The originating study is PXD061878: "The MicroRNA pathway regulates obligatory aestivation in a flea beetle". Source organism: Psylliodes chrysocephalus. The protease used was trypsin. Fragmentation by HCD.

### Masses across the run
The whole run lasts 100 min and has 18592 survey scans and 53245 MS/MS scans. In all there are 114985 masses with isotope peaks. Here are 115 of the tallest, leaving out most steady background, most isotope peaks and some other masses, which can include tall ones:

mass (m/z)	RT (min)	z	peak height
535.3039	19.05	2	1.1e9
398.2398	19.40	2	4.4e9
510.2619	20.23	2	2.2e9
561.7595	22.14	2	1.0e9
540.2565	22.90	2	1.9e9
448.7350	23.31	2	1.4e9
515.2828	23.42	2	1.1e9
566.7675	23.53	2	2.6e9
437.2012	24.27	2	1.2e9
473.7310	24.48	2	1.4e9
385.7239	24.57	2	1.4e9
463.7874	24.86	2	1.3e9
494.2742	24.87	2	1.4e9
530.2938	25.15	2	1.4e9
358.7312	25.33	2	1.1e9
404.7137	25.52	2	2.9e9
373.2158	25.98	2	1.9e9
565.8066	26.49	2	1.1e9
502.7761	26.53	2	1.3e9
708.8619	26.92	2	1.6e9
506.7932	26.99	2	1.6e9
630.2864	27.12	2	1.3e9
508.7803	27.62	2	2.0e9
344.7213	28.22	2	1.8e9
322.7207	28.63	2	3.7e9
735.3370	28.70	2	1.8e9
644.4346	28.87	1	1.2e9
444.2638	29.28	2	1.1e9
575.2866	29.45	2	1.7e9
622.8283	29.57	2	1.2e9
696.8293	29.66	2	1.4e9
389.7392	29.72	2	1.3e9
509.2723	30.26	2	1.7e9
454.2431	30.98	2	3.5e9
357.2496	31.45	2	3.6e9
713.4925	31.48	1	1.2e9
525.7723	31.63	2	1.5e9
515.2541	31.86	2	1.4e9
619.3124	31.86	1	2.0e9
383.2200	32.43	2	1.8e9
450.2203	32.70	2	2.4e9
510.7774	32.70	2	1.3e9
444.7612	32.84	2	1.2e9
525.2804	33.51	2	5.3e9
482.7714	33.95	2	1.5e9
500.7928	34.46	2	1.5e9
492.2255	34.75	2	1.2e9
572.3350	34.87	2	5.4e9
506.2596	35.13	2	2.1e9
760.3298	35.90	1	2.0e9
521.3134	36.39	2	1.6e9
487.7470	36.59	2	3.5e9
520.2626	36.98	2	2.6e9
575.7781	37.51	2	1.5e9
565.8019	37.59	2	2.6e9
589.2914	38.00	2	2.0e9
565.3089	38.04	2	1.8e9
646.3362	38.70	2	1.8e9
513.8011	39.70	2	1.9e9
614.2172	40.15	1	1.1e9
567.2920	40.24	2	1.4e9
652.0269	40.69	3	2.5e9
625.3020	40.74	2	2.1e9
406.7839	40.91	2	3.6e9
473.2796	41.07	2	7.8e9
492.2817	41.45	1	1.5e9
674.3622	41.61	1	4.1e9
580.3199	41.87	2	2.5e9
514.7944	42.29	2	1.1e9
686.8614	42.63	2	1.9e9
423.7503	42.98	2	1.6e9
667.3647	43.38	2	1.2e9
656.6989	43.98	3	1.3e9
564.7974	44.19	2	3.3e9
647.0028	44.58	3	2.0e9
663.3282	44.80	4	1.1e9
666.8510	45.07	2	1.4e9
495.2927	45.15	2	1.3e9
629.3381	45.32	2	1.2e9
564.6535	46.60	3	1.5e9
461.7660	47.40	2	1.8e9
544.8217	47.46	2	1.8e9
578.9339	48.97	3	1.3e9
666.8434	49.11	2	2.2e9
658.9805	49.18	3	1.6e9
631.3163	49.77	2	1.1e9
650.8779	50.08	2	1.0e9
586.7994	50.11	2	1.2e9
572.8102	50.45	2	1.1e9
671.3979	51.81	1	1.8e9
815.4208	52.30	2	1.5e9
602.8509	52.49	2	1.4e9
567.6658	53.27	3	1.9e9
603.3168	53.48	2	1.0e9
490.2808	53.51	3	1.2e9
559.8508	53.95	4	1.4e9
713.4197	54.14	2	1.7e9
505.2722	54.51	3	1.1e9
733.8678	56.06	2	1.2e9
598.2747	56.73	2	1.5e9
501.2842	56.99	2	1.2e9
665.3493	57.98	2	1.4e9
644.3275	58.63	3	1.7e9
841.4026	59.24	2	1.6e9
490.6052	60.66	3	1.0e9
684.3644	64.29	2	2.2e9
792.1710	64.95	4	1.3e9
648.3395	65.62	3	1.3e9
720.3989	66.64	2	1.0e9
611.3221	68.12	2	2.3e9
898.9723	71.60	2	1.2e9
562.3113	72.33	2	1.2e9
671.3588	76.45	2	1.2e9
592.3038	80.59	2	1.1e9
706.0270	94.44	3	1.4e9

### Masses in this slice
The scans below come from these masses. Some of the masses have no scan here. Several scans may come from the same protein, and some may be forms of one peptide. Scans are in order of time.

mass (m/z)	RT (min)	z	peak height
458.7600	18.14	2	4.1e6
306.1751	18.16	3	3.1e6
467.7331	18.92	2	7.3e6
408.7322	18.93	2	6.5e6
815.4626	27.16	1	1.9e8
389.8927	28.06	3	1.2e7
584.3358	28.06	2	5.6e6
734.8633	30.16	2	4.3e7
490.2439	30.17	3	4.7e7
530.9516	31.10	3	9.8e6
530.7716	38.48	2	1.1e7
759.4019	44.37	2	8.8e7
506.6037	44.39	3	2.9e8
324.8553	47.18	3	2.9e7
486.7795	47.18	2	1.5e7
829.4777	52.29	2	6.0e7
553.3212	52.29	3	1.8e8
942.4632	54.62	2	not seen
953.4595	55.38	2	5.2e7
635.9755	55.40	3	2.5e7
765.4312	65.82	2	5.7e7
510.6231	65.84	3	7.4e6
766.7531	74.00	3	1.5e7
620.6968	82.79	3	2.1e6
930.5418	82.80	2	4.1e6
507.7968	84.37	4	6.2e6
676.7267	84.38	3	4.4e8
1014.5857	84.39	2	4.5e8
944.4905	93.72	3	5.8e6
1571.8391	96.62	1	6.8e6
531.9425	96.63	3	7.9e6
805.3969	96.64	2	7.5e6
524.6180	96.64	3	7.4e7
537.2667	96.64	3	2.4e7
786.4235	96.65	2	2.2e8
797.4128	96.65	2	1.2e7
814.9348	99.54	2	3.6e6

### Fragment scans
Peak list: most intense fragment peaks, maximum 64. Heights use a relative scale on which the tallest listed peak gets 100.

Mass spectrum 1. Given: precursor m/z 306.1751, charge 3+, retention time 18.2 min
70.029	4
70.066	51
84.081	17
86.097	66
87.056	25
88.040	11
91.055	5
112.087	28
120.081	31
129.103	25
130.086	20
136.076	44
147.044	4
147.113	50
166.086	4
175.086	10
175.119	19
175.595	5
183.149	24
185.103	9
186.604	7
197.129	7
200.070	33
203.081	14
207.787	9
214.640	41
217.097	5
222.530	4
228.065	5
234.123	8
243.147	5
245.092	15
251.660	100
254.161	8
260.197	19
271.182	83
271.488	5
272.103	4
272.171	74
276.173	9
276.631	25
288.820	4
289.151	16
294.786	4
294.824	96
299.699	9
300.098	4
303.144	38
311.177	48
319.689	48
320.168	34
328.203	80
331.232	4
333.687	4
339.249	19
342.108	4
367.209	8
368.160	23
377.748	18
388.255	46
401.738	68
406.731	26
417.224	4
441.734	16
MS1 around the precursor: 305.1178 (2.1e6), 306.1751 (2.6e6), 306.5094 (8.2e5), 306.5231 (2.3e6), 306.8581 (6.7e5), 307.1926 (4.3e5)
Candidate sequences:
* NFNIRPR | 99%
Fragment ions: 70.066 [immonium P], 86.097 [immonium L/I], 87.056 [a1], 112.087 [immonium R-NH3], 120.081 [immonium F], 175.119 [y1], 214.640 [y3++], 234.123 [a2], 245.092 [b2-NH3], 254.161 [y2-H2O], 271.182 [y4++], 272.171 [y2], 319.689 [y5-NH3++], 328.203 [y5++], 401.738 [y6++]

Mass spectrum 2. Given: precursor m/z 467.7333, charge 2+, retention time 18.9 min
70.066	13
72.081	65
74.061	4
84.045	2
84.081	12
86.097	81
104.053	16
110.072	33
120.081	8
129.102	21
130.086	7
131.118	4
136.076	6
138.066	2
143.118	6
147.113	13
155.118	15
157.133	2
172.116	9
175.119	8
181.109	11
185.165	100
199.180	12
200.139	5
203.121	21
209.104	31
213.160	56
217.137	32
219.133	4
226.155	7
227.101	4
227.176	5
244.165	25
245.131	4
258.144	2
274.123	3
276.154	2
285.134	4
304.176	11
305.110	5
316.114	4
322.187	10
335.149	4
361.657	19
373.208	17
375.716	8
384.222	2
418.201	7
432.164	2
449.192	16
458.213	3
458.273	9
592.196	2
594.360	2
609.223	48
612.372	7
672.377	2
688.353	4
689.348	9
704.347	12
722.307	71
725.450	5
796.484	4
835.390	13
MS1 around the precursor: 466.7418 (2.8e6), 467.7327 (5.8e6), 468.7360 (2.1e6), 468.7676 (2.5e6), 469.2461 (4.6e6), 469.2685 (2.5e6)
Candidate sequences:
* VLLC(cam)NC(cam)R | 99%
Fragment ions: 72.081 [immonium V], 86.097 [immonium L/I], 175.119 [y1], 185.165 [a2], 199.180 [int. LL-CO], 213.160 [b2], 227.176 [int. LL], 274.123 [int. LC(cam)], 335.149 [y2], 361.657 [y5++], 418.201 [y6++], 432.164 [y3-NH3], 449.192 [y3], 592.196 [y4-NH3], 609.223 [y4], 722.307 [y5], 835.390 [y6]

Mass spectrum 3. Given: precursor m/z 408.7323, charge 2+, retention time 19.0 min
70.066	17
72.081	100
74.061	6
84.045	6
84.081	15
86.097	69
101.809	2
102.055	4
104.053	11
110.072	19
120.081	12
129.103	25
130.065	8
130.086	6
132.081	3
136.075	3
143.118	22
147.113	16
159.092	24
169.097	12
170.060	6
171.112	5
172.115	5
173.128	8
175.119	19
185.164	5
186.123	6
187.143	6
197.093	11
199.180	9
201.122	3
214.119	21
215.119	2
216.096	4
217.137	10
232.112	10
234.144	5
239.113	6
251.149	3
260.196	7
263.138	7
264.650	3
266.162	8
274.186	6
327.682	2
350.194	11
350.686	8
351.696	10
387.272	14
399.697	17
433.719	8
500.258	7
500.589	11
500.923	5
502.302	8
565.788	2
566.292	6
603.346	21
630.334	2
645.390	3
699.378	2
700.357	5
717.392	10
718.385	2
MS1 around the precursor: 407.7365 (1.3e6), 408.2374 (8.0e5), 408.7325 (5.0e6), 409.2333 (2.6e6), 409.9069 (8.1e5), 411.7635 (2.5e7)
Candidate sequences:
* VNTDLVR | 99%
Fragment ions: 72.081 [immonium V], 74.061 [immonium T], 86.097 [immonium L/I], 175.119 [y1], 186.123 [a2], 197.093 [b2-NH3], 214.119 [b2], 215.119 [b2 isotope], 216.096 [int. NT], 274.186 [y2], 350.194 [y6-H2O++], 350.686 [y6-NH3++], 387.272 [y3], 502.302 [y4], 603.346 [y5], 699.378 [y6-H2O], 700.357 [y6-NH3], 717.392 [y6]

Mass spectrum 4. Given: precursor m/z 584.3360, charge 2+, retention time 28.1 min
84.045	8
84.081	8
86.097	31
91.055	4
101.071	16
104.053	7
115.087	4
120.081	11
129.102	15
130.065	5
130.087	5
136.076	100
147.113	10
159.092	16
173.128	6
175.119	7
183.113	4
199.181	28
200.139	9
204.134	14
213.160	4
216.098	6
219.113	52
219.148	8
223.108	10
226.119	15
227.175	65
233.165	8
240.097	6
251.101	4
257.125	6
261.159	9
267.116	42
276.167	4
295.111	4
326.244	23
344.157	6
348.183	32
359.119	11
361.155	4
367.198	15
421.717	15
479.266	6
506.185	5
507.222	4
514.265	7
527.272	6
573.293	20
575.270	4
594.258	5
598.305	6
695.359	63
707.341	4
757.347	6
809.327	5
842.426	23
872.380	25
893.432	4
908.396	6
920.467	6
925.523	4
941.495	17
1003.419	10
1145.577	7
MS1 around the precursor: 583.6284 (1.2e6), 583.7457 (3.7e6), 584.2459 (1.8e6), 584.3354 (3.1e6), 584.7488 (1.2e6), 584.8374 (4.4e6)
Candidate sequences:
* ILVFPAGGTHR | 99%
Fragment ions: 86.097 [immonium L/I], 120.081 [immonium F], 175.119 [y1], 199.181 [a2], 216.098 [int. GGT], 226.119 [int. PAG], 227.175 [b2], 326.244 [b3], 348.183 [y7++], 421.717 [y8++], 527.272 [y5], 598.305 [y6], 695.359 [y7], 842.426 [y8], 941.495 [y9]

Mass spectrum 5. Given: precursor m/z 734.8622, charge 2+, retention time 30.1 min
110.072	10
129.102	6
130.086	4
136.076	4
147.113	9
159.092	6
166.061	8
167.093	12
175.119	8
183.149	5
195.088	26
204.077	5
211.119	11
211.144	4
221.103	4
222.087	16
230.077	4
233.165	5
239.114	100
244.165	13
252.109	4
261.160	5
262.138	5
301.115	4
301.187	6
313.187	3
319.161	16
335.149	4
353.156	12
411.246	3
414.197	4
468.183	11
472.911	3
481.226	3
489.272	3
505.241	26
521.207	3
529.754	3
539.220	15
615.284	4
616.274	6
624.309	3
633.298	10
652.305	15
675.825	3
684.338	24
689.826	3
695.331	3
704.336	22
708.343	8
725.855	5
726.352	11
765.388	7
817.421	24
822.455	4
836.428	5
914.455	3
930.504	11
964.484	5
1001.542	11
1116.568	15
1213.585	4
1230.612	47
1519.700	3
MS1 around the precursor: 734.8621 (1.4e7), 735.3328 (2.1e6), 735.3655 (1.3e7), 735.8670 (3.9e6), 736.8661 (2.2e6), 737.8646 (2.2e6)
Candidate sequences:
* THNDAILAQWGDK | 99%
Fragment ions: 110.072 [immonium H], 129.102 [y1-H2O], 130.086 [y1-NH3], 147.113 [y1], 159.092 [immonium W], 211.119 [a2], 221.103 [b2-H2O], 230.077 [int. ND], 239.114 [b2], 252.109 [int. HN], 262.138 [y2], 301.115 [int. NDA], 313.187 [int. LAQ], 319.161 [y3], 335.149 [b3-H2O], 353.156 [b3], 414.197 [int. NDAI], 468.183 [b4], 505.241 [y4], 521.207 [b5-H2O], 539.220 [b5], 615.284 [y5-H2O], 616.274 [y5-NH3], 624.309 [a6], 633.298 [y5], 652.305 [b6], 675.825 [y12-NH3++], 684.338 [y12++], 704.336 [y6], 725.855 [prec-H2O++], 726.352 [prec-NH3++], 765.388 [b7], 817.421 [y7], 836.428 [b8], 930.504 [y8], 964.484 [b9], 1001.542 [y9], 1116.568 [y10], 1213.585 [y11-NH3], 1230.612 [y11]

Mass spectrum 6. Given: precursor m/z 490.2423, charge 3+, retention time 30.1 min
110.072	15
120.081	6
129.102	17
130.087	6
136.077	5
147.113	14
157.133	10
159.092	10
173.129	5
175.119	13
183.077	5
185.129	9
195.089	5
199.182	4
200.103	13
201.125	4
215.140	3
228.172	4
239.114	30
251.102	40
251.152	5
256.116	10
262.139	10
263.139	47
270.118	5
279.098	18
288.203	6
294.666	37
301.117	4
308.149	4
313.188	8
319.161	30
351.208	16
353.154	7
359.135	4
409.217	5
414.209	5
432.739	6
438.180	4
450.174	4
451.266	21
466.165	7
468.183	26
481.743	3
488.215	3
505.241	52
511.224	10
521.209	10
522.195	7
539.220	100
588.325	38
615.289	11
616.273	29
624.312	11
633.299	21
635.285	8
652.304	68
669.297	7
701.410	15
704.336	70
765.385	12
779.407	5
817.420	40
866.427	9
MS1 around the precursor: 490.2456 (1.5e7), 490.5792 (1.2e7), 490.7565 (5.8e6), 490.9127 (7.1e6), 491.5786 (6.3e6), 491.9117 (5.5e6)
The same neutral mass as scan 5, in a different charge state and at about the same time. Recurring here: scan 5's b7, y1, y2, y3, y4, y5, y6 and y7.
Candidate sequences:
* THNDAILAQWGDK | 99%
Fragment ions: 110.072 [immonium H], 129.102 [y1-H2O], 130.087 [y1-NH3], 147.113 [y1], 157.133 [int. AI-CO], 159.092 [immonium W], 185.129 [int. AI], 200.103 [int. AQ], 239.114 [b2], 262.139 [y2], 301.117 [int. NDA], 308.149 [y5-H2O++], 313.188 [int. LAQ], 319.161 [y3], 353.154 [b3], 359.135 [int. WGD], 409.217 [y7++], 450.174 [b4-H2O], 468.183 [b4], 488.215 [y4-NH3], 505.241 [y4], 511.224 [a5], 521.209 [b5-H2O], 522.195 [b5-NH3], 539.220 [b5], 615.289 [y5-H2O], 616.273 [y5-NH3], 624.312 [a6], 633.299 [y5], 652.304 [b6], 704.336 [y6], 765.385 [b7], 817.420 [y7]

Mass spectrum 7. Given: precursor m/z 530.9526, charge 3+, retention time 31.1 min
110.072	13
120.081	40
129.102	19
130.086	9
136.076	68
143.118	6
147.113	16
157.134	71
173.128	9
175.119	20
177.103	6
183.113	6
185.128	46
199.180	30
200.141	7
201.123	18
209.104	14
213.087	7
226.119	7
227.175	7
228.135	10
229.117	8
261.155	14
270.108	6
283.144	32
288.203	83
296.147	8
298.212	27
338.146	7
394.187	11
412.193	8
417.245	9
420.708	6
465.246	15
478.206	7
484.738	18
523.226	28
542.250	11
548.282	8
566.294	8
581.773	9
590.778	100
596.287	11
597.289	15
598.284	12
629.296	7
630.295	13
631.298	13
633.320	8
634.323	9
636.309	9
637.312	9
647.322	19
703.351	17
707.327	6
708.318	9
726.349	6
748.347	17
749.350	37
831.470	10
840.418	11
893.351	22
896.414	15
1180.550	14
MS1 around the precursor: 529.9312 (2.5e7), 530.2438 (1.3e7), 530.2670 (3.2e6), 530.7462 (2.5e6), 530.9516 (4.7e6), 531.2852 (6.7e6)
Candidate sequences:
* AIIIPDGAHHYDLR | 99%
Fragment ions: 110.072 [immonium H], 136.076 [immonium Y], 157.134 [a2], 175.119 [y1], 185.128 [b2], 199.180 [int. II-CO], 201.123 [int. DL-CO], 209.104 [int. AH], 213.087 [int. PD], 227.175 [int. II], 229.117 [int. DL], 270.108 [int. PDG], 288.203 [y2], 298.212 [b3], 412.193 [y6-NH3++], 420.708 [y6++], 478.206 [int. PDGAH], 484.738 [y8++], 542.250 [y9++], 548.282 [y4-H2O], 566.294 [y4], 581.773 [y10-H2O++], 590.778 [y10++], 647.322 [y11++], 703.351 [y5], 840.418 [y6], 1180.550 [y10]

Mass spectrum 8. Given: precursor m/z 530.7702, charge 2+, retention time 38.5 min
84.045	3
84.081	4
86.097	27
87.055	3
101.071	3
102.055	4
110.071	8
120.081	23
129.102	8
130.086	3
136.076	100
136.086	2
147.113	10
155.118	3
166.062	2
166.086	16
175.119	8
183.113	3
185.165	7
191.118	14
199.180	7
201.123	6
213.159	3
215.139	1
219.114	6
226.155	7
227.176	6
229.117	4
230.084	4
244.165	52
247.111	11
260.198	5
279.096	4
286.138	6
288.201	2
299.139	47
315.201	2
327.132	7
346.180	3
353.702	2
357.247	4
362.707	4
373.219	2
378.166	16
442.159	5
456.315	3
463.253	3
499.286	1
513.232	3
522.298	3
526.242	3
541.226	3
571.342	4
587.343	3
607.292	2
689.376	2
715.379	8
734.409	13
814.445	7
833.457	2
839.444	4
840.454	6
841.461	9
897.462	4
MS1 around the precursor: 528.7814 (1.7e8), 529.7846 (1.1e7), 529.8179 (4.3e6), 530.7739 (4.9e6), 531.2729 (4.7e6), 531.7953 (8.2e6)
Candidate sequences:
* YYYDVIPK | 99%
Fragment ions: 84.081 [immonium K-NH3], 86.097 [immonium L/I], 129.102 [y1-H2O], 130.086 [y1-NH3], 136.076 [immonium Y], 147.113 [y1], 185.165 [int. VI-CO], 213.159 [int. VI], 226.155 [y2-H2O], 244.165 [y2], 279.096 [int. YD], 299.139 [a2], 327.132 [b2], 357.247 [y3], 378.166 [int. YDV], 442.159 [int. YYD], 456.315 [y4], 541.226 [int. YYDV], 571.342 [y5], 734.409 [y6], 897.462 [y7]

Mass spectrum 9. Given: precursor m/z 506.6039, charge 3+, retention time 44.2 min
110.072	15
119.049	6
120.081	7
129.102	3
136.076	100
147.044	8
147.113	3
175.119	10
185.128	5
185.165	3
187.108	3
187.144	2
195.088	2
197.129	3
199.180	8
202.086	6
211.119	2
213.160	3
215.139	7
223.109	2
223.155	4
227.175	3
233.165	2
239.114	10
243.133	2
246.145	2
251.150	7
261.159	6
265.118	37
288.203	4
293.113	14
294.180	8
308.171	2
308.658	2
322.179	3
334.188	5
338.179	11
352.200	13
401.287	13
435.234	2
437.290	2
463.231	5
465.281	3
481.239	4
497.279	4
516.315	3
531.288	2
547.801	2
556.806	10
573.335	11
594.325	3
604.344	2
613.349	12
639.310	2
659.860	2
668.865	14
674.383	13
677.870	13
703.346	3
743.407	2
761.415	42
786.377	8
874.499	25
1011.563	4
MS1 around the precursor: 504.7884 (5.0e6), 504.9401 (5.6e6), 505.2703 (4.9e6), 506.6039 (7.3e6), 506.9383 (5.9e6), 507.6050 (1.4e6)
Candidate sequences:
* YELTHLSTGDLLR | 99%
Fragment ions: 110.072 [immonium H], 136.076 [immonium Y], 175.119 [y1], 187.144 [int. LT-CO], 197.129 [int. LT-H2O], 199.180 [int. LL-CO], 211.119 [int. TH-CO], 215.139 [int. LT], 223.155 [int. HL-CO], 227.175 [int. LL], 239.114 [int. TH], 243.133 [int. EL], 251.150 [int. HL], 265.118 [a2], 288.203 [y2], 293.113 [b2], 334.188 [int. LTH-H2O], 352.200 [int. LTH], 401.287 [y3], 465.281 [int. LTHL], 481.239 [int. ELTH], 497.279 [y9-H2O++], 516.315 [y4], 547.801 [y10-H2O++], 556.806 [y10++], 573.335 [y5], 604.344 [y11-H2O++], 613.349 [y11++], 668.865 [y12-H2O++], 674.383 [y6], 677.870 [y12++], 743.407 [y7-H2O], 761.415 [y7], 874.499 [y8], 1011.563 [y9]

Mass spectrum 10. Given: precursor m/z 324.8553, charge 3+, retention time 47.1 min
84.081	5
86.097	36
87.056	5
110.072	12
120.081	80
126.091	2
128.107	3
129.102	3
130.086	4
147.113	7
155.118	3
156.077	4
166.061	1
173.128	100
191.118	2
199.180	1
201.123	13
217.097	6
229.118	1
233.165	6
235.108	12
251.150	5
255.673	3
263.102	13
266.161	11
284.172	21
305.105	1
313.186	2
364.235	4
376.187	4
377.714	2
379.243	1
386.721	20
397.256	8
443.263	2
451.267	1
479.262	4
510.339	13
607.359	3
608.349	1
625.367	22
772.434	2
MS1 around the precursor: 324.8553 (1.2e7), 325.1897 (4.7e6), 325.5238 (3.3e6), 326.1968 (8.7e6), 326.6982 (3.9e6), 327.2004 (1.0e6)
Candidate sequences:
* SLFDLIHK | 99%
Fragment ions: 84.081 [immonium K-NH3], 86.097 [immonium L/I], 110.072 [immonium H], 120.081 [immonium F], 129.102 [y1-H2O], 130.086 [y1-NH3], 147.113 [y1], 173.128 [a2], 201.123 [b2], 229.118 [int. DL], 235.108 [int. FD-CO], 251.150 [int. IH], 255.673 [y4++], 263.102 [int. FD], 266.161 [y2-H2O], 284.172 [y2], 313.186 [y5++], 364.235 [int. LIH], 376.187 [int. LFD], 377.714 [y6-H2O++], 379.243 [y3-H2O], 386.721 [y6++], 397.256 [y3], 443.263 [y7++], 479.262 [int. DLIH], 510.339 [y4], 607.359 [y5-H2O], 625.367 [y5], 772.434 [y6]

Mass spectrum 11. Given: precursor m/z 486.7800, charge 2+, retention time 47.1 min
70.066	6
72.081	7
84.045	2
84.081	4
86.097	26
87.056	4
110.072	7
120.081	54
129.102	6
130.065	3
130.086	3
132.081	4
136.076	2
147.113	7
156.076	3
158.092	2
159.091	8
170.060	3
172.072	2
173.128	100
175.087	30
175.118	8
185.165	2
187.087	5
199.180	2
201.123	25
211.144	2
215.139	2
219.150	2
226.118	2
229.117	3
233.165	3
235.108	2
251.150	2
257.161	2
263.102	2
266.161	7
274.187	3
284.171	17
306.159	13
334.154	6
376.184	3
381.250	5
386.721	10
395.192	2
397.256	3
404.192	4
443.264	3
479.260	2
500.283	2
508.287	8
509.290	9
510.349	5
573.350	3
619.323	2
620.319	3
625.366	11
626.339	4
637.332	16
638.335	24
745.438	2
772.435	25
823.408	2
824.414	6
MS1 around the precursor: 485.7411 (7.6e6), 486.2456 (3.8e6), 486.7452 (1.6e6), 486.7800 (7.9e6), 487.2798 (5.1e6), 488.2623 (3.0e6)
Same neutral mass as scan 10, at another charge and at about the same time. The peaks in common include that scan's b2, y1, y2, y3, y5, y6, y6++ and y7++.
Candidate sequences:
* SLFDLIHK | 99%
Fragment ions: 84.081 [immonium K-NH3], 86.097 [immonium L/I], 110.072 [immonium H], 120.081 [immonium F], 129.102 [y1-H2O], 130.086 [y1-NH3], 147.113 [y1], 173.128 [a2], 201.123 [b2], 229.117 [int. DL], 235.108 [int. FD-CO], 251.150 [int. IH], 263.102 [int. FD], 266.161 [y2-H2O], 284.171 [y2], 376.184 [int. LFD], 386.721 [y6++], 397.256 [y3], 443.264 [y7++], 479.260 [int. DLIH], 625.366 [y5], 772.435 [y6]

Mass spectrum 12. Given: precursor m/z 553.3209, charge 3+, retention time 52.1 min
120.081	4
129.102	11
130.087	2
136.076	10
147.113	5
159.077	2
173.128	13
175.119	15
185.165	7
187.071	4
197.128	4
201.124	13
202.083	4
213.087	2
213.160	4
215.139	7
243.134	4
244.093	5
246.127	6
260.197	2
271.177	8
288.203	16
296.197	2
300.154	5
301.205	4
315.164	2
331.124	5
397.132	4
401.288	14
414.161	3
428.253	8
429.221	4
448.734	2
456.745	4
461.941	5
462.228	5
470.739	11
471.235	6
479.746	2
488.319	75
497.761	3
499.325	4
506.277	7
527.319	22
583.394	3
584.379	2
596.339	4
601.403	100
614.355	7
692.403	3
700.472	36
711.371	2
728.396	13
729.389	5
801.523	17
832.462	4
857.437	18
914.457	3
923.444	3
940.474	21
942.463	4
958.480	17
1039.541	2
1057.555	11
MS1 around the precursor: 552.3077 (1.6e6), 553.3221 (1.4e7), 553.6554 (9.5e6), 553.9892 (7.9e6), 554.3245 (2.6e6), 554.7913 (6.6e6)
Candidate sequences:
* KGELVSNETVLSILR | 99%
Fragment ions: 159.077 [int. GE-CO], 173.128 [int. TV-CO], 175.119 [y1], 185.165 [int. LV-CO], 187.071 [int. GE], 201.124 [int. TV], 202.083 [int. SN], 213.160 [int. LV], 215.139 [int. EL-CO], 243.134 [int. EL], 244.093 [int. NE], 271.177 [y2-NH3], 288.203 [y2], 300.154 [int. GEL], 301.205 [y5++], 315.164 [b3], 331.124 [int. SNE], 401.288 [y3], 428.253 [b4], 429.221 [b8++], 470.739 [b9-H2O++], 471.235 [b9-NH3++], 479.746 [b9++], 488.319 [y4], 499.325 [a5], 527.319 [b5], 583.394 [y5-H2O], 584.379 [y5-NH3], 596.339 [b6-H2O], 601.403 [y5], 614.355 [b6], 700.472 [y6], 711.371 [b7-NH3], 728.396 [b7], 801.523 [y7], 857.437 [b8], 940.474 [b9-H2O], 958.480 [b9], 1039.541 [b10-H2O], 1057.555 [b10]

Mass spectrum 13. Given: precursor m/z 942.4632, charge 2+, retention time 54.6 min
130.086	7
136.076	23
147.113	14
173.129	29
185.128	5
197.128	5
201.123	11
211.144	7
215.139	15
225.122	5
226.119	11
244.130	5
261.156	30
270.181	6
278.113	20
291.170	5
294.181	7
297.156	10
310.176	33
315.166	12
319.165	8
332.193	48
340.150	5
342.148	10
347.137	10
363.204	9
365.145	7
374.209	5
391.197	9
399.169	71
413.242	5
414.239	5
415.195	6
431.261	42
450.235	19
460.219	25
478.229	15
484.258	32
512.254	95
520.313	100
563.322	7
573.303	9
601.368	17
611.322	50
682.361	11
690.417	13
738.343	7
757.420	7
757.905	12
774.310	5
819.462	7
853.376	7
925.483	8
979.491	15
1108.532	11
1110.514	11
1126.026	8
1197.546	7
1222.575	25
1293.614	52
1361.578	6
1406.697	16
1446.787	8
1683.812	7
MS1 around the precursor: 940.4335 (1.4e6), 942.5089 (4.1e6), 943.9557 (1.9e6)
Candidate sequences:
* SIGGYIANEC(cam)EGLPIYK | 99%
Fragment ions: 130.086 [y1-NH3], 136.076 [immonium Y], 147.113 [y1], 173.129 [a2], 201.123 [b2], 278.113 [int. GGY], 297.156 [b4-H2O], 310.176 [y2], 315.166 [b4], 374.209 [int. PIY], 391.197 [int. IGGY], 450.235 [a5], 460.219 [b5-H2O], 478.229 [b5], 520.313 [y4], 573.303 [b6-H2O], 690.417 [y6], 819.462 [y7], 979.491 [y8], 1108.532 [y9], 1222.575 [y10], 1293.614 [y11], 1406.697 [y12], 1683.812 [y15]

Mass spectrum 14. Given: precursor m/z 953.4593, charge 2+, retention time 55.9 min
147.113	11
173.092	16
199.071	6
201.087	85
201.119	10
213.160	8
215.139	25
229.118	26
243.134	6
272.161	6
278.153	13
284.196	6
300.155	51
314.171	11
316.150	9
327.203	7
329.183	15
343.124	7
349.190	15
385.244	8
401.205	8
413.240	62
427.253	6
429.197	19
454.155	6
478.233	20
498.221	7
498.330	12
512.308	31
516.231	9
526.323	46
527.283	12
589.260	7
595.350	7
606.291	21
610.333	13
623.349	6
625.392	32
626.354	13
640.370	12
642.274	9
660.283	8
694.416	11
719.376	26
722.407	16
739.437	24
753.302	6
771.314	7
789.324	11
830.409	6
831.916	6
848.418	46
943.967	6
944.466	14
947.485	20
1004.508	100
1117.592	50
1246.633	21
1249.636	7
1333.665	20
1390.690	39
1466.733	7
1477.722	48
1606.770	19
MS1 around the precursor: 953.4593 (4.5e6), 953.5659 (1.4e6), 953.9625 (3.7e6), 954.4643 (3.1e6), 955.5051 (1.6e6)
Candidate sequences:
* AEVESGSELGVELQEAMK | 99%
Fragment ions: 147.113 [y1], 173.092 [a2], 201.087 [b2], 215.139 [int. EL-CO], 229.118 [int. EV], 243.134 [int. EL], 272.161 [a3], 278.153 [y2], 300.155 [b3], 316.150 [int. VES], 349.190 [y3], 401.205 [a4], 429.197 [b4], 478.233 [y4], 498.221 [b5-H2O], 516.231 [b5], 589.260 [y5-NH3], 606.291 [y5], 642.274 [b7-H2O], 660.283 [b7], 719.376 [y6], 771.314 [b8-H2O], 789.324 [b8], 830.409 [y7-H2O], 848.418 [y7], 947.485 [y8], 1004.508 [y9], 1117.592 [y10], 1246.633 [y11], 1333.665 [y12], 1390.690 [y13], 1477.722 [y14], 1606.770 [y15]

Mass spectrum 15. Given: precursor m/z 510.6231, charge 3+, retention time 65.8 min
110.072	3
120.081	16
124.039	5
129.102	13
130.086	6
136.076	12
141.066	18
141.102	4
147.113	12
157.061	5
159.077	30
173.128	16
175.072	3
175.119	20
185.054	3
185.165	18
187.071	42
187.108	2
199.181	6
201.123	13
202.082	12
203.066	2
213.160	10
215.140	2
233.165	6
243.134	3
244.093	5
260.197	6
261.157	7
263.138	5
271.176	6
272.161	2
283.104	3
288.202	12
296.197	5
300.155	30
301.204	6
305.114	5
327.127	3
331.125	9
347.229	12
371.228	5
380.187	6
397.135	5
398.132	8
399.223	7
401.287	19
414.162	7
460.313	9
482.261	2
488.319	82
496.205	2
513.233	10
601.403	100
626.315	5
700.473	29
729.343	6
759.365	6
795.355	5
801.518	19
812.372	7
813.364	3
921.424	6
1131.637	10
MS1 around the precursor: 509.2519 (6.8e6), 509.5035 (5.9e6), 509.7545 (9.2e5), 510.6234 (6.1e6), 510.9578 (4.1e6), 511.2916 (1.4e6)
Against scan 12, this peptide measures about 128.09 Da lighter. Shared peaks include scan 12's y1, y2, y3, y4, y5, y5++, y6 and y7. Shifted by that mass: scan 12's b3 to 187.071 (b2 here), b4 to 300.155 (b3 here), b5 to 399.223 (b4 here), b8 to 729.343 (b7 here).
Candidate sequences:
* GELVSNETVLSILR | 99%
Fragment ions: 159.077 [a2], 173.128 [int. TV-CO], 175.119 [y1], 185.165 [int. LV-CO], 187.071 [b2], 187.108 [int. VS], 201.123 [int. TV], 202.082 [int. SN], 213.160 [int. LV], 215.140 [int. EL-CO], 243.134 [int. EL], 244.093 [int. NE], 271.176 [y2-NH3], 272.161 [a3], 288.202 [y2], 300.155 [b3], 301.204 [y5++], 331.125 [int. SNE], 371.228 [a4], 399.223 [b4], 401.287 [y3], 488.319 [y4], 601.403 [y5], 700.473 [y6], 729.343 [b7], 801.518 [y7], 812.372 [b8-H2O], 813.364 [b8-NH3], 1131.637 [y10]

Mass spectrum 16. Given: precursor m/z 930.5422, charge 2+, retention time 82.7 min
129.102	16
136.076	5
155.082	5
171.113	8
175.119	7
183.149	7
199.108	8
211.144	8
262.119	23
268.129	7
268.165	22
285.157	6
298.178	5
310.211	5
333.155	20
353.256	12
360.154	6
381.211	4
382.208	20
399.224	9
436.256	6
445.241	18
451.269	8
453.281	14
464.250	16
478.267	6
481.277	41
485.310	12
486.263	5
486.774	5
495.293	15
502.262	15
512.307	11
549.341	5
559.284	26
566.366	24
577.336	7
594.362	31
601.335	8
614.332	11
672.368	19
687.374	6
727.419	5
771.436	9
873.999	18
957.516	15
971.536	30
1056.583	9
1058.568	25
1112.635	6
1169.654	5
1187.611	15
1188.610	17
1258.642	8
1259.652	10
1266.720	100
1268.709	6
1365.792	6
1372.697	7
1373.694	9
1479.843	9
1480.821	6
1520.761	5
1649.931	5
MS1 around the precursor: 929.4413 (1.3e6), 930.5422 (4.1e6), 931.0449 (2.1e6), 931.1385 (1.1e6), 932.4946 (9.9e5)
Candidate sequences:
* IPGLNVPIVWVLGGPGSGK | 99%
Fragment ions: 129.102 [y1-H2O], 155.082 [int. PG], 171.113 [int. GL], 183.149 [a2], 211.144 [b2], 268.165 [b3], 285.157 [int. GLN], 310.211 [int. VPI], 382.208 [int. PGLN], 445.241 [y5], 478.267 [b5-NH3], 481.277 [int. PGLNV], 495.293 [b5], 502.262 [y6], 559.284 [y7], 566.366 [a6], 577.336 [b6-NH3], 594.362 [b6], 672.368 [y8], 771.436 [y9], 873.999 [y18++], 957.516 [y10], 1056.583 [y11], 1266.720 [y13], 1365.792 [y14], 1479.843 [y15], 1649.931 [y17]

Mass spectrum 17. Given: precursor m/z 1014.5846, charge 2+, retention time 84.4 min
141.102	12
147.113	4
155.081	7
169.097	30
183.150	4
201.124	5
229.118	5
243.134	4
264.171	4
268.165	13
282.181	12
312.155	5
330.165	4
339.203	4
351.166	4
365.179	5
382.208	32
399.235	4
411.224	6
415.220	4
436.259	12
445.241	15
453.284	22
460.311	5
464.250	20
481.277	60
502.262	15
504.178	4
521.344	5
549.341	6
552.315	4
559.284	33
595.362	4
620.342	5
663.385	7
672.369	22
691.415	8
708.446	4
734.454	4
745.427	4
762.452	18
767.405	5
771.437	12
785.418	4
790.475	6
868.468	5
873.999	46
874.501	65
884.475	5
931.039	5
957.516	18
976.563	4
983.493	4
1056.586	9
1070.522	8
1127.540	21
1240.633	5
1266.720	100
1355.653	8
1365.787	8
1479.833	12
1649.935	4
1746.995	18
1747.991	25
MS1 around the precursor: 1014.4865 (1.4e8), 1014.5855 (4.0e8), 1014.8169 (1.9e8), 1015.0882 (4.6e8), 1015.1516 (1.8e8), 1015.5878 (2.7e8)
Compared with scan 16, the neutral mass is about 168.08 Da heavier. Recurring here: scan 16's y9, y10, y11, y13, y14, y15, y17 and y18++. Moved by the same mass: scan 16's b3 to 436.259 (b5 here), b5 to 663.385 (b7 here), b6 to 762.452 (b8 here).
Candidate sequences:
* APIPGLNVPIVWVLGGPGSGK | 99%
Fragment ions: 141.102 [a2], 147.113 [y1], 155.081 [int. PG], 169.097 [b2], 264.171 [b3-H2O], 268.165 [int. IPG], 282.181 [b3], 382.208 [int. PGLN], 436.259 [b5], 445.241 [y5], 481.277 [int. PGLNV], 502.262 [y6], 521.344 [a6], 549.341 [b6], 559.284 [y7], 595.362 [int. PIVWV], 663.385 [b7], 672.369 [y8], 708.446 [int. PIVWVL], 734.454 [a8], 745.427 [b8-NH3], 762.452 [b8], 771.437 [y9], 873.999 [y18++], 874.501 [y18++ isotope], 957.516 [y10], 1056.586 [y11], 1266.720 [y13], 1365.787 [y14], 1479.833 [y15], 1649.935 [y17], 1746.995 [y18], 1747.991 [y18 isotope]

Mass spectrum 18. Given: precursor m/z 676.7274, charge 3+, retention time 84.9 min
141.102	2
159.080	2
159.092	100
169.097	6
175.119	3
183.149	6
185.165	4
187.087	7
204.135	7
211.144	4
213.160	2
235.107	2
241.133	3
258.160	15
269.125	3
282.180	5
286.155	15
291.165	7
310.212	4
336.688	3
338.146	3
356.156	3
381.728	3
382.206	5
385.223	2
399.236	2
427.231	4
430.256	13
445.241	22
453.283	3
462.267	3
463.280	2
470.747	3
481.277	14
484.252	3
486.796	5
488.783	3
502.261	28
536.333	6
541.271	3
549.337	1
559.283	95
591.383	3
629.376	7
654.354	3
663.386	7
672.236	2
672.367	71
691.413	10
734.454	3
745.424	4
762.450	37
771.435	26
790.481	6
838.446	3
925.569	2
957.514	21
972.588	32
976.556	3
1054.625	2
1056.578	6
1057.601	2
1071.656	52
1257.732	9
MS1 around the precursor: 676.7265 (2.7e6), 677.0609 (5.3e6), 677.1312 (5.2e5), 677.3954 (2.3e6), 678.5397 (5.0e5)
Same neutral mass as scan 17, at another charge. Recurring here: scan 17's b8, y5, y6, y7, y8, y9, y10 and y11.
Candidate sequences:
* APIPGLNVPIVWVLGGPGSGK | 99%
Fragment ions: 141.102 [a2], 159.092 [immonium W], 169.097 [b2], 183.149 [int. PI-CO], 185.165 [int. IV-CO], 204.135 [y2], 211.144 [int. PI], 213.160 [int. IV], 258.160 [int. VW-CO], 269.125 [int. GGPG], 282.180 [b3], 286.155 [int. VW], 291.165 [y3], 310.212 [int. VPI], 336.688 [y8++], 382.206 [int. PGLN], 385.223 [int. VWV], 399.236 [int. IVW], 427.231 [y5-H2O], 445.241 [y5], 470.747 [y10-NH3++], 481.277 [int. PGLNV], 484.252 [y6-H2O], 502.261 [y6], 541.271 [y7-H2O], 549.337 [b6], 559.283 [y7], 654.354 [y8-H2O], 663.386 [b7], 672.367 [y8], 734.454 [a8], 745.424 [b8-NH3], 762.450 [b8], 771.435 [y9], 957.514 [y10], 972.588 [b10], 1054.625 [b11-NH3], 1056.578 [y11], 1071.656 [b11], 1257.732 [b12]

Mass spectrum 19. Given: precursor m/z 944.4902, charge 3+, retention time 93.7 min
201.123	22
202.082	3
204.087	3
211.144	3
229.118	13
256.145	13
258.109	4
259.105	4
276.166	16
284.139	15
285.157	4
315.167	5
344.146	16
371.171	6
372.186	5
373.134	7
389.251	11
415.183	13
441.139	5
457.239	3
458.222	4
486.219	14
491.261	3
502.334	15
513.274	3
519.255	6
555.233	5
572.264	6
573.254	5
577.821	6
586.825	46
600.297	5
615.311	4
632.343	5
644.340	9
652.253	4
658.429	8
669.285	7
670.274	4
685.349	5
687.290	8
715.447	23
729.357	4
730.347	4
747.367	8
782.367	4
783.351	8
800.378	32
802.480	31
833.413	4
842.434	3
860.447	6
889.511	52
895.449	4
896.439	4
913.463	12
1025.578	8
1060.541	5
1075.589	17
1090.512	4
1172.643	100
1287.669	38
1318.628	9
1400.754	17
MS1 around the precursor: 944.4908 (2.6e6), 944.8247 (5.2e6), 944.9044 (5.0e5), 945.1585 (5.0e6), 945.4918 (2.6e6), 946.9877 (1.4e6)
Candidate sequences:
* DIDAASNIIFSNGLLDPWSSGGVLITR | 99%
Fragment ions: 201.123 [a2], 202.082 [int. SN], 229.118 [b2], 256.145 [int. PW-CO], 258.109 [int. DAA], 259.105 [int. SNG], 276.166 [y2], 284.139 [int. PW], 285.157 [int. NGL], 315.167 [int. SNI], 344.146 [b3], 371.171 [int. PWS], 372.186 [int. SNGL], 389.251 [y3], 415.183 [b4], 458.222 [a5], 486.219 [b5], 502.334 [y4], 573.254 [b6], 577.821 [y11-H2O++], 586.825 [y11++], 644.340 [y12++], 658.429 [y6], 669.285 [b7-H2O], 670.274 [b7-NH3], 687.290 [b7], 715.447 [y7], 782.367 [b8-H2O], 783.351 [b8-NH3], 800.378 [b8], 802.480 [y8], 889.511 [y9], 895.449 [b9-H2O], 896.439 [b9-NH3], 913.463 [b9], 1060.541 [b10], 1075.589 [y10], 1172.643 [y11], 1287.669 [y12], 1318.628 [b13], 1400.754 [y13]

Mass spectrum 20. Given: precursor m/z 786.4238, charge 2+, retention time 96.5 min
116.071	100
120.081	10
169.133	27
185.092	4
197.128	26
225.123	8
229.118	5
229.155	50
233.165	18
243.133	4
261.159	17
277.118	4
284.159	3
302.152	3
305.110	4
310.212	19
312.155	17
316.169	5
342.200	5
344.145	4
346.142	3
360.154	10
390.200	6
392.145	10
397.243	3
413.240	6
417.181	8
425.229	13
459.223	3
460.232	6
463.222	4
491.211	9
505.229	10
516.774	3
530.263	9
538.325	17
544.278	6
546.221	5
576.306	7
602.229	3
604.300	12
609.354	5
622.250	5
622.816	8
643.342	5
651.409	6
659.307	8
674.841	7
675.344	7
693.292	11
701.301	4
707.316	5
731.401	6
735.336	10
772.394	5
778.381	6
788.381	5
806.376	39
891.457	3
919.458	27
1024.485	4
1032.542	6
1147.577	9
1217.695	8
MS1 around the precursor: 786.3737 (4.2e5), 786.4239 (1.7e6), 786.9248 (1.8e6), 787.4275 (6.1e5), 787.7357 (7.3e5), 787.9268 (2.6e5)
Candidate sequences:
* IFEDVMAILDPVLP | 99%
Fragment ions: 116.071 [y1], 120.081 [immonium F], 169.133 [int. PV-CO], 197.128 [int. PV], 229.118 [int. LD], 229.155 [y2], 233.165 [a2], 261.159 [b2], 277.118 [int. FE], 302.152 [int. VMA], 310.212 [y3-H2O], 312.155 [int. DPV], 316.169 [int. MAI], 342.200 [int. ILD], 344.145 [int. EDV], 346.142 [int. DVM], 390.200 [b3], 392.145 [int. FED], 413.240 [int. AILD], 417.181 [int. DVMA], 491.211 [int. FEDV], 505.229 [b4], 576.306 [a5], 604.300 [b5], 735.336 [b6], 778.381 [a7], 806.376 [b7], 919.458 [b8], 1032.542 [b9], 1147.577 [b10]

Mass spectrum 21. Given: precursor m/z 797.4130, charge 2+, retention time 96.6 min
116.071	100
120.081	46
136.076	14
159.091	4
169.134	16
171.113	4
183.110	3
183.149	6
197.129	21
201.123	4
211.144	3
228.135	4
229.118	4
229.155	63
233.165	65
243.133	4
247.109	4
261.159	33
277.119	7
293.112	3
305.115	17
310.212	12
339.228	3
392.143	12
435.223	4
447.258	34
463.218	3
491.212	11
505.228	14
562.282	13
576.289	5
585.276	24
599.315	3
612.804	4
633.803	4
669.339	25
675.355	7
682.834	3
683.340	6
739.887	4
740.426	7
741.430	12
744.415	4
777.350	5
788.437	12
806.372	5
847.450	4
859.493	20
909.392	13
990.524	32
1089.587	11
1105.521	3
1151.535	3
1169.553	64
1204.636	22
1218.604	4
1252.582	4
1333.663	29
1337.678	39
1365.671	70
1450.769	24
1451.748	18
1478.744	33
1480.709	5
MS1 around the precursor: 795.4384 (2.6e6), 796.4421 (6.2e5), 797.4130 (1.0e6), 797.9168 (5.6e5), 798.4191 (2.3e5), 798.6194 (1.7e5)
Compared with scan 20, the neutral mass is about 21.98 Da heavier. The peaks in common include that scan's b2, b4, b7, y1 and y2. Shifted by that mass: scan 20's b10 to 1169.553.
Candidate sequences:
* IFEDVMAILDPVLP and a sodium ion in place of a proton (+21.982 Da), position not fixed by the fragments | 90%
Fragment ions: 116.071 [y1], 120.081 [immonium F], 169.134 [int. PV-CO], 197.129 [int. PV], 211.144 [y2-H2O], 229.155 [y2], 233.165 [a2], 261.159 [b2], 277.119 [int. FE], 310.212 [y3-H2O], 392.143 [int. FED], 435.223 [int. AILD(na)], 491.212 [int. FEDV], 505.228 [b4], 562.282 [y5], 788.437 [y7], 806.372 [b7], 859.493 [y8], 990.524 [y9], 1089.587 [y10], 1151.535 [b10-H2O], 1169.553 [b10], 1204.636 [y11], 1333.663 [y12], 1337.678 [a12], 1365.671 [b12], 1478.744 [b13], 1480.709 [y13]

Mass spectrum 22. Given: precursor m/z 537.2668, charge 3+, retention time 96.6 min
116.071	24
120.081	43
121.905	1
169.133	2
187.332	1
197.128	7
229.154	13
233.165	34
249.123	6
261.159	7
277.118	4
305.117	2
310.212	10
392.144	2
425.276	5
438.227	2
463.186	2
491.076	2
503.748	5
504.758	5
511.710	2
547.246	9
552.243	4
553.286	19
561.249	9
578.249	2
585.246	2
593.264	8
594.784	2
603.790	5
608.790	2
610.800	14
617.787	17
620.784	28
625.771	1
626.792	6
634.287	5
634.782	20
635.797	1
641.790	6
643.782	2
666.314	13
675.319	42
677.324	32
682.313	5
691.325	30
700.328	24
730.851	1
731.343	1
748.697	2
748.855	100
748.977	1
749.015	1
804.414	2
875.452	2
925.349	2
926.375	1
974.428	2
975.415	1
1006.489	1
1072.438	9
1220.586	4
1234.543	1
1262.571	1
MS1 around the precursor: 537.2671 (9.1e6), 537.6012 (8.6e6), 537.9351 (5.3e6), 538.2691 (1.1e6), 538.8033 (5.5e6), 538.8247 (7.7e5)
Compared with scan 20, this peptide measures about 37.95 Da heavier. Shared peaks include that scan's b2, y1 and y2.
Candidate sequences:
* IFEDVMAILDPVLP with a calcium ion in place of two protons (+37.947 Da); the site is not settled | 90%
Fragment ions: 116.071 [y1], 120.081 [immonium F], 229.154 [y2], 233.165 [a2], 261.159 [b2], 310.212 [y3-H2O], 392.144 [int. FED], 425.276 [y4], 463.186 [int. LD(ca)PV], 578.249 [y5], 691.325 [y6], 804.414 [y7], 875.452 [y8], 1006.489 [y9], 1220.586 [y11]

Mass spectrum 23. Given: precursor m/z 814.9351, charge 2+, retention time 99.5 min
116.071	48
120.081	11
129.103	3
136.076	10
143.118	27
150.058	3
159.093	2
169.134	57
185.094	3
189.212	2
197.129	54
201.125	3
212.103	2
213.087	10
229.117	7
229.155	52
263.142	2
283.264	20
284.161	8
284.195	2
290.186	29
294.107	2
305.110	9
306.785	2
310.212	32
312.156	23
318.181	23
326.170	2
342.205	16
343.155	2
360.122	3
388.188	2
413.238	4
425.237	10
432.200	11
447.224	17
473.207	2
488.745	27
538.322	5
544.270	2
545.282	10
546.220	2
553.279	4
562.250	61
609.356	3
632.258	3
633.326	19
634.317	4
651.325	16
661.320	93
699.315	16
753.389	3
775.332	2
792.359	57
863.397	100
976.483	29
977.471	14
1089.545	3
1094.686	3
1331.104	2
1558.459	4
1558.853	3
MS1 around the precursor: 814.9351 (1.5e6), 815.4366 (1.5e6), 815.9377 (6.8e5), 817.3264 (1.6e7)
Relative to scan 20, the neutral mass is about 57.02 Da heavier. Shared peaks include scan 20's y1 and y2. Moved by the same mass: scan 20's b2 to 318.181, b3 to 447.224, b4 to 562.250, b5 to 661.320, b6 to 792.359.
Candidate sequences:
* (cam)-IFEDVMAILDPVLP | 75%
* anything else | 25%
Fragment ions: 116.071 [y1], 120.081 [immonium F], 143.118 [a1], 169.134 [int. PV-CO], 185.094 [int. DP-CO], 197.129 [int. PV], 201.125 [int. LD-CO], 213.087 [int. DP], 229.117 [int. LD], 229.155 [y2], 290.186 [a2], 310.212 [y3-H2O], 312.156 [int. DPV], 318.181 [b2], 326.170 [int. LDP], 342.205 [int. ILD], 413.238 [int. AILD], 425.237 [int. LDPV], 447.224 [b3], 562.250 [b4], 633.326 [a5], 661.320 [b5], 792.359 [b6], 863.397 [b7], 976.483 [b8]

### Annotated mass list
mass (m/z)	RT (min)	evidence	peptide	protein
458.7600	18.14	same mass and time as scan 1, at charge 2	NFNIRPR	Lysosomal Pro-X carboxypeptidase (A0A9P0CR01)
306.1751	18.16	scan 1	NFNIRPR	Lysosomal Pro-X carboxypeptidase (A0A9P0CR01)
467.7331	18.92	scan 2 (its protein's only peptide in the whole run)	VLLC(cam)NC(cam)R	Laminin N-terminal domain-containing protein (A0A9P0GN32) (rests on one peptide)
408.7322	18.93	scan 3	VNTDLVR	Integral membrane protein 2 (A0A9P0D4M8)
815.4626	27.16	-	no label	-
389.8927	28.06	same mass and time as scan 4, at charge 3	ILVFPAGGTHR	Integral membrane protein 2 (A0A9P0D4M8)
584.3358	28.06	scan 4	ILVFPAGGTHR	Integral membrane protein 2 (A0A9P0D4M8)
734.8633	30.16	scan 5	THNDAILAQWGDK	Adenylate kinase (A0A9P0GFB1)
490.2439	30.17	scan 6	THNDAILAQWGDK	Adenylate kinase (A0A9P0GFB1)
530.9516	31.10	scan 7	AIIIPDGAHHYDLR	Lysosomal Pro-X carboxypeptidase (A0A9P0CR01)
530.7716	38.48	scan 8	YYYDVIPK	Lysosomal Pro-X carboxypeptidase (A0A9P0CR01)
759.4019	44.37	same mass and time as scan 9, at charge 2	YELTHLSTGDLLR	Adenylate kinase (A0A9P0GFB1)
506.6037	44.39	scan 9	YELTHLSTGDLLR	Adenylate kinase (A0A9P0GFB1)
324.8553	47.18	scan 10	SLFDLIHK	Integral membrane protein 2 (A0A9P0D4M8)
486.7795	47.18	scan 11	SLFDLIHK	Integral membrane protein 2 (A0A9P0D4M8)
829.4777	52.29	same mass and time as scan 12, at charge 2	KGELVSNETVLSILR	Adenylate kinase (A0A9P0GFB1)
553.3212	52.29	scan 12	KGELVSNETVLSILR	Adenylate kinase (A0A9P0GFB1)
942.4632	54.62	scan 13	SIGGYIANEC(cam)EGLPIYK	Integral membrane protein 2 (A0A9P0D4M8)
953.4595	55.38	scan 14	AEVESGSELGVELQEAMK	Adenylate kinase (A0A9P0GFB1)
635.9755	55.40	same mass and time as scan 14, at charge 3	AEVESGSELGVELQEAMK	Adenylate kinase (A0A9P0GFB1)
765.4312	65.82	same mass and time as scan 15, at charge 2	GELVSNETVLSILR	Adenylate kinase (A0A9P0GFB1)
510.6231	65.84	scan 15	GELVSNETVLSILR	Adenylate kinase (A0A9P0GFB1)
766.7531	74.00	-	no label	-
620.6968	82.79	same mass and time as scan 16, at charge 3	IPGLNVPIVWVLGGPGSGK	Adenylate kinase (A0A9P0GFB1)
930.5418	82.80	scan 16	IPGLNVPIVWVLGGPGSGK	Adenylate kinase (A0A9P0GFB1)
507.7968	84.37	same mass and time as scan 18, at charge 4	APIPGLNVPIVWVLGGPGSGK	Adenylate kinase (A0A9P0GFB1)
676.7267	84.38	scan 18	APIPGLNVPIVWVLGGPGSGK	Adenylate kinase (A0A9P0GFB1)
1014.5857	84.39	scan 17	APIPGLNVPIVWVLGGPGSGK	Adenylate kinase (A0A9P0GFB1)
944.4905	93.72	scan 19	DIDAASNIIFSNGLLDPWSSGGVLITR	Lysosomal Pro-X carboxypeptidase (A0A9P0CR01)
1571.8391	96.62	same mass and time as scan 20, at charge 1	IFEDVMAILDPVLP	Adenylate kinase (A0A9P0GFB1)
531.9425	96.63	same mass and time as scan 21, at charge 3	IFEDVMAILDPVLP, carrying a sodium ion in place of a proton (+21.982 Da) at an undetermined site	Adenylate kinase (A0A9P0GFB1)
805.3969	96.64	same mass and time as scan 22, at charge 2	IFEDVMAILDPVLP and a calcium ion in place of two protons (+37.947 Da), position not fixed by the fragments	Adenylate kinase (A0A9P0GFB1)
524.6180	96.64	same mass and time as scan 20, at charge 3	IFEDVMAILDPVLP	Adenylate kinase (A0A9P0GFB1)
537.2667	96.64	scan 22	IFEDVMAILDPVLP plus a calcium ion in place of two protons (+37.947 Da), site not determined	Adenylate kinase (A0A9P0GFB1)
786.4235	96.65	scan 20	IFEDVMAILDPVLP	Adenylate kinase (A0A9P0GFB1)
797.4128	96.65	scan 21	IFEDVMAILDPVLP, carrying a sodium ion in place of a proton (+21.982 Da) at an undetermined site	Adenylate kinase (A0A9P0GFB1)
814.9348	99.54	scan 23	(cam)-IFEDVMAILDPVLP (uncertain)	Adenylate kinase (A0A9P0GFB1), if the peptide is right

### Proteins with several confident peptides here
- Scans 1, 7, 8 and 19: 4 peptides of Lysosomal Pro-X carboxypeptidase (PSYICH_LOCUS5281, A0A9P0CR01). These scans cover residues 375-381, 394-420, 426-439 and 467-474 of its 478 residues.
- Scans 3, 4, 10, 11 and 13: 4 peptides of Integral membrane protein 2 (PSYICH_LOCUS13968, A0A9P0D4M8). These scans cover residues 44-54, 221-228, 236-242 and 257-273 of its 323 residues.
- Scans 5, 6, 9, 12, 14, 15, 16, 17, 18, 20, 21 and 22: 8 peptides of Adenylate kinase (PSYICH_LOCUS9274, A0A9P0GFB1). These scans cover residues 127-147, 158-203, 281-293 and 306-319 of its 319 residues. Scan 23 may belong here too.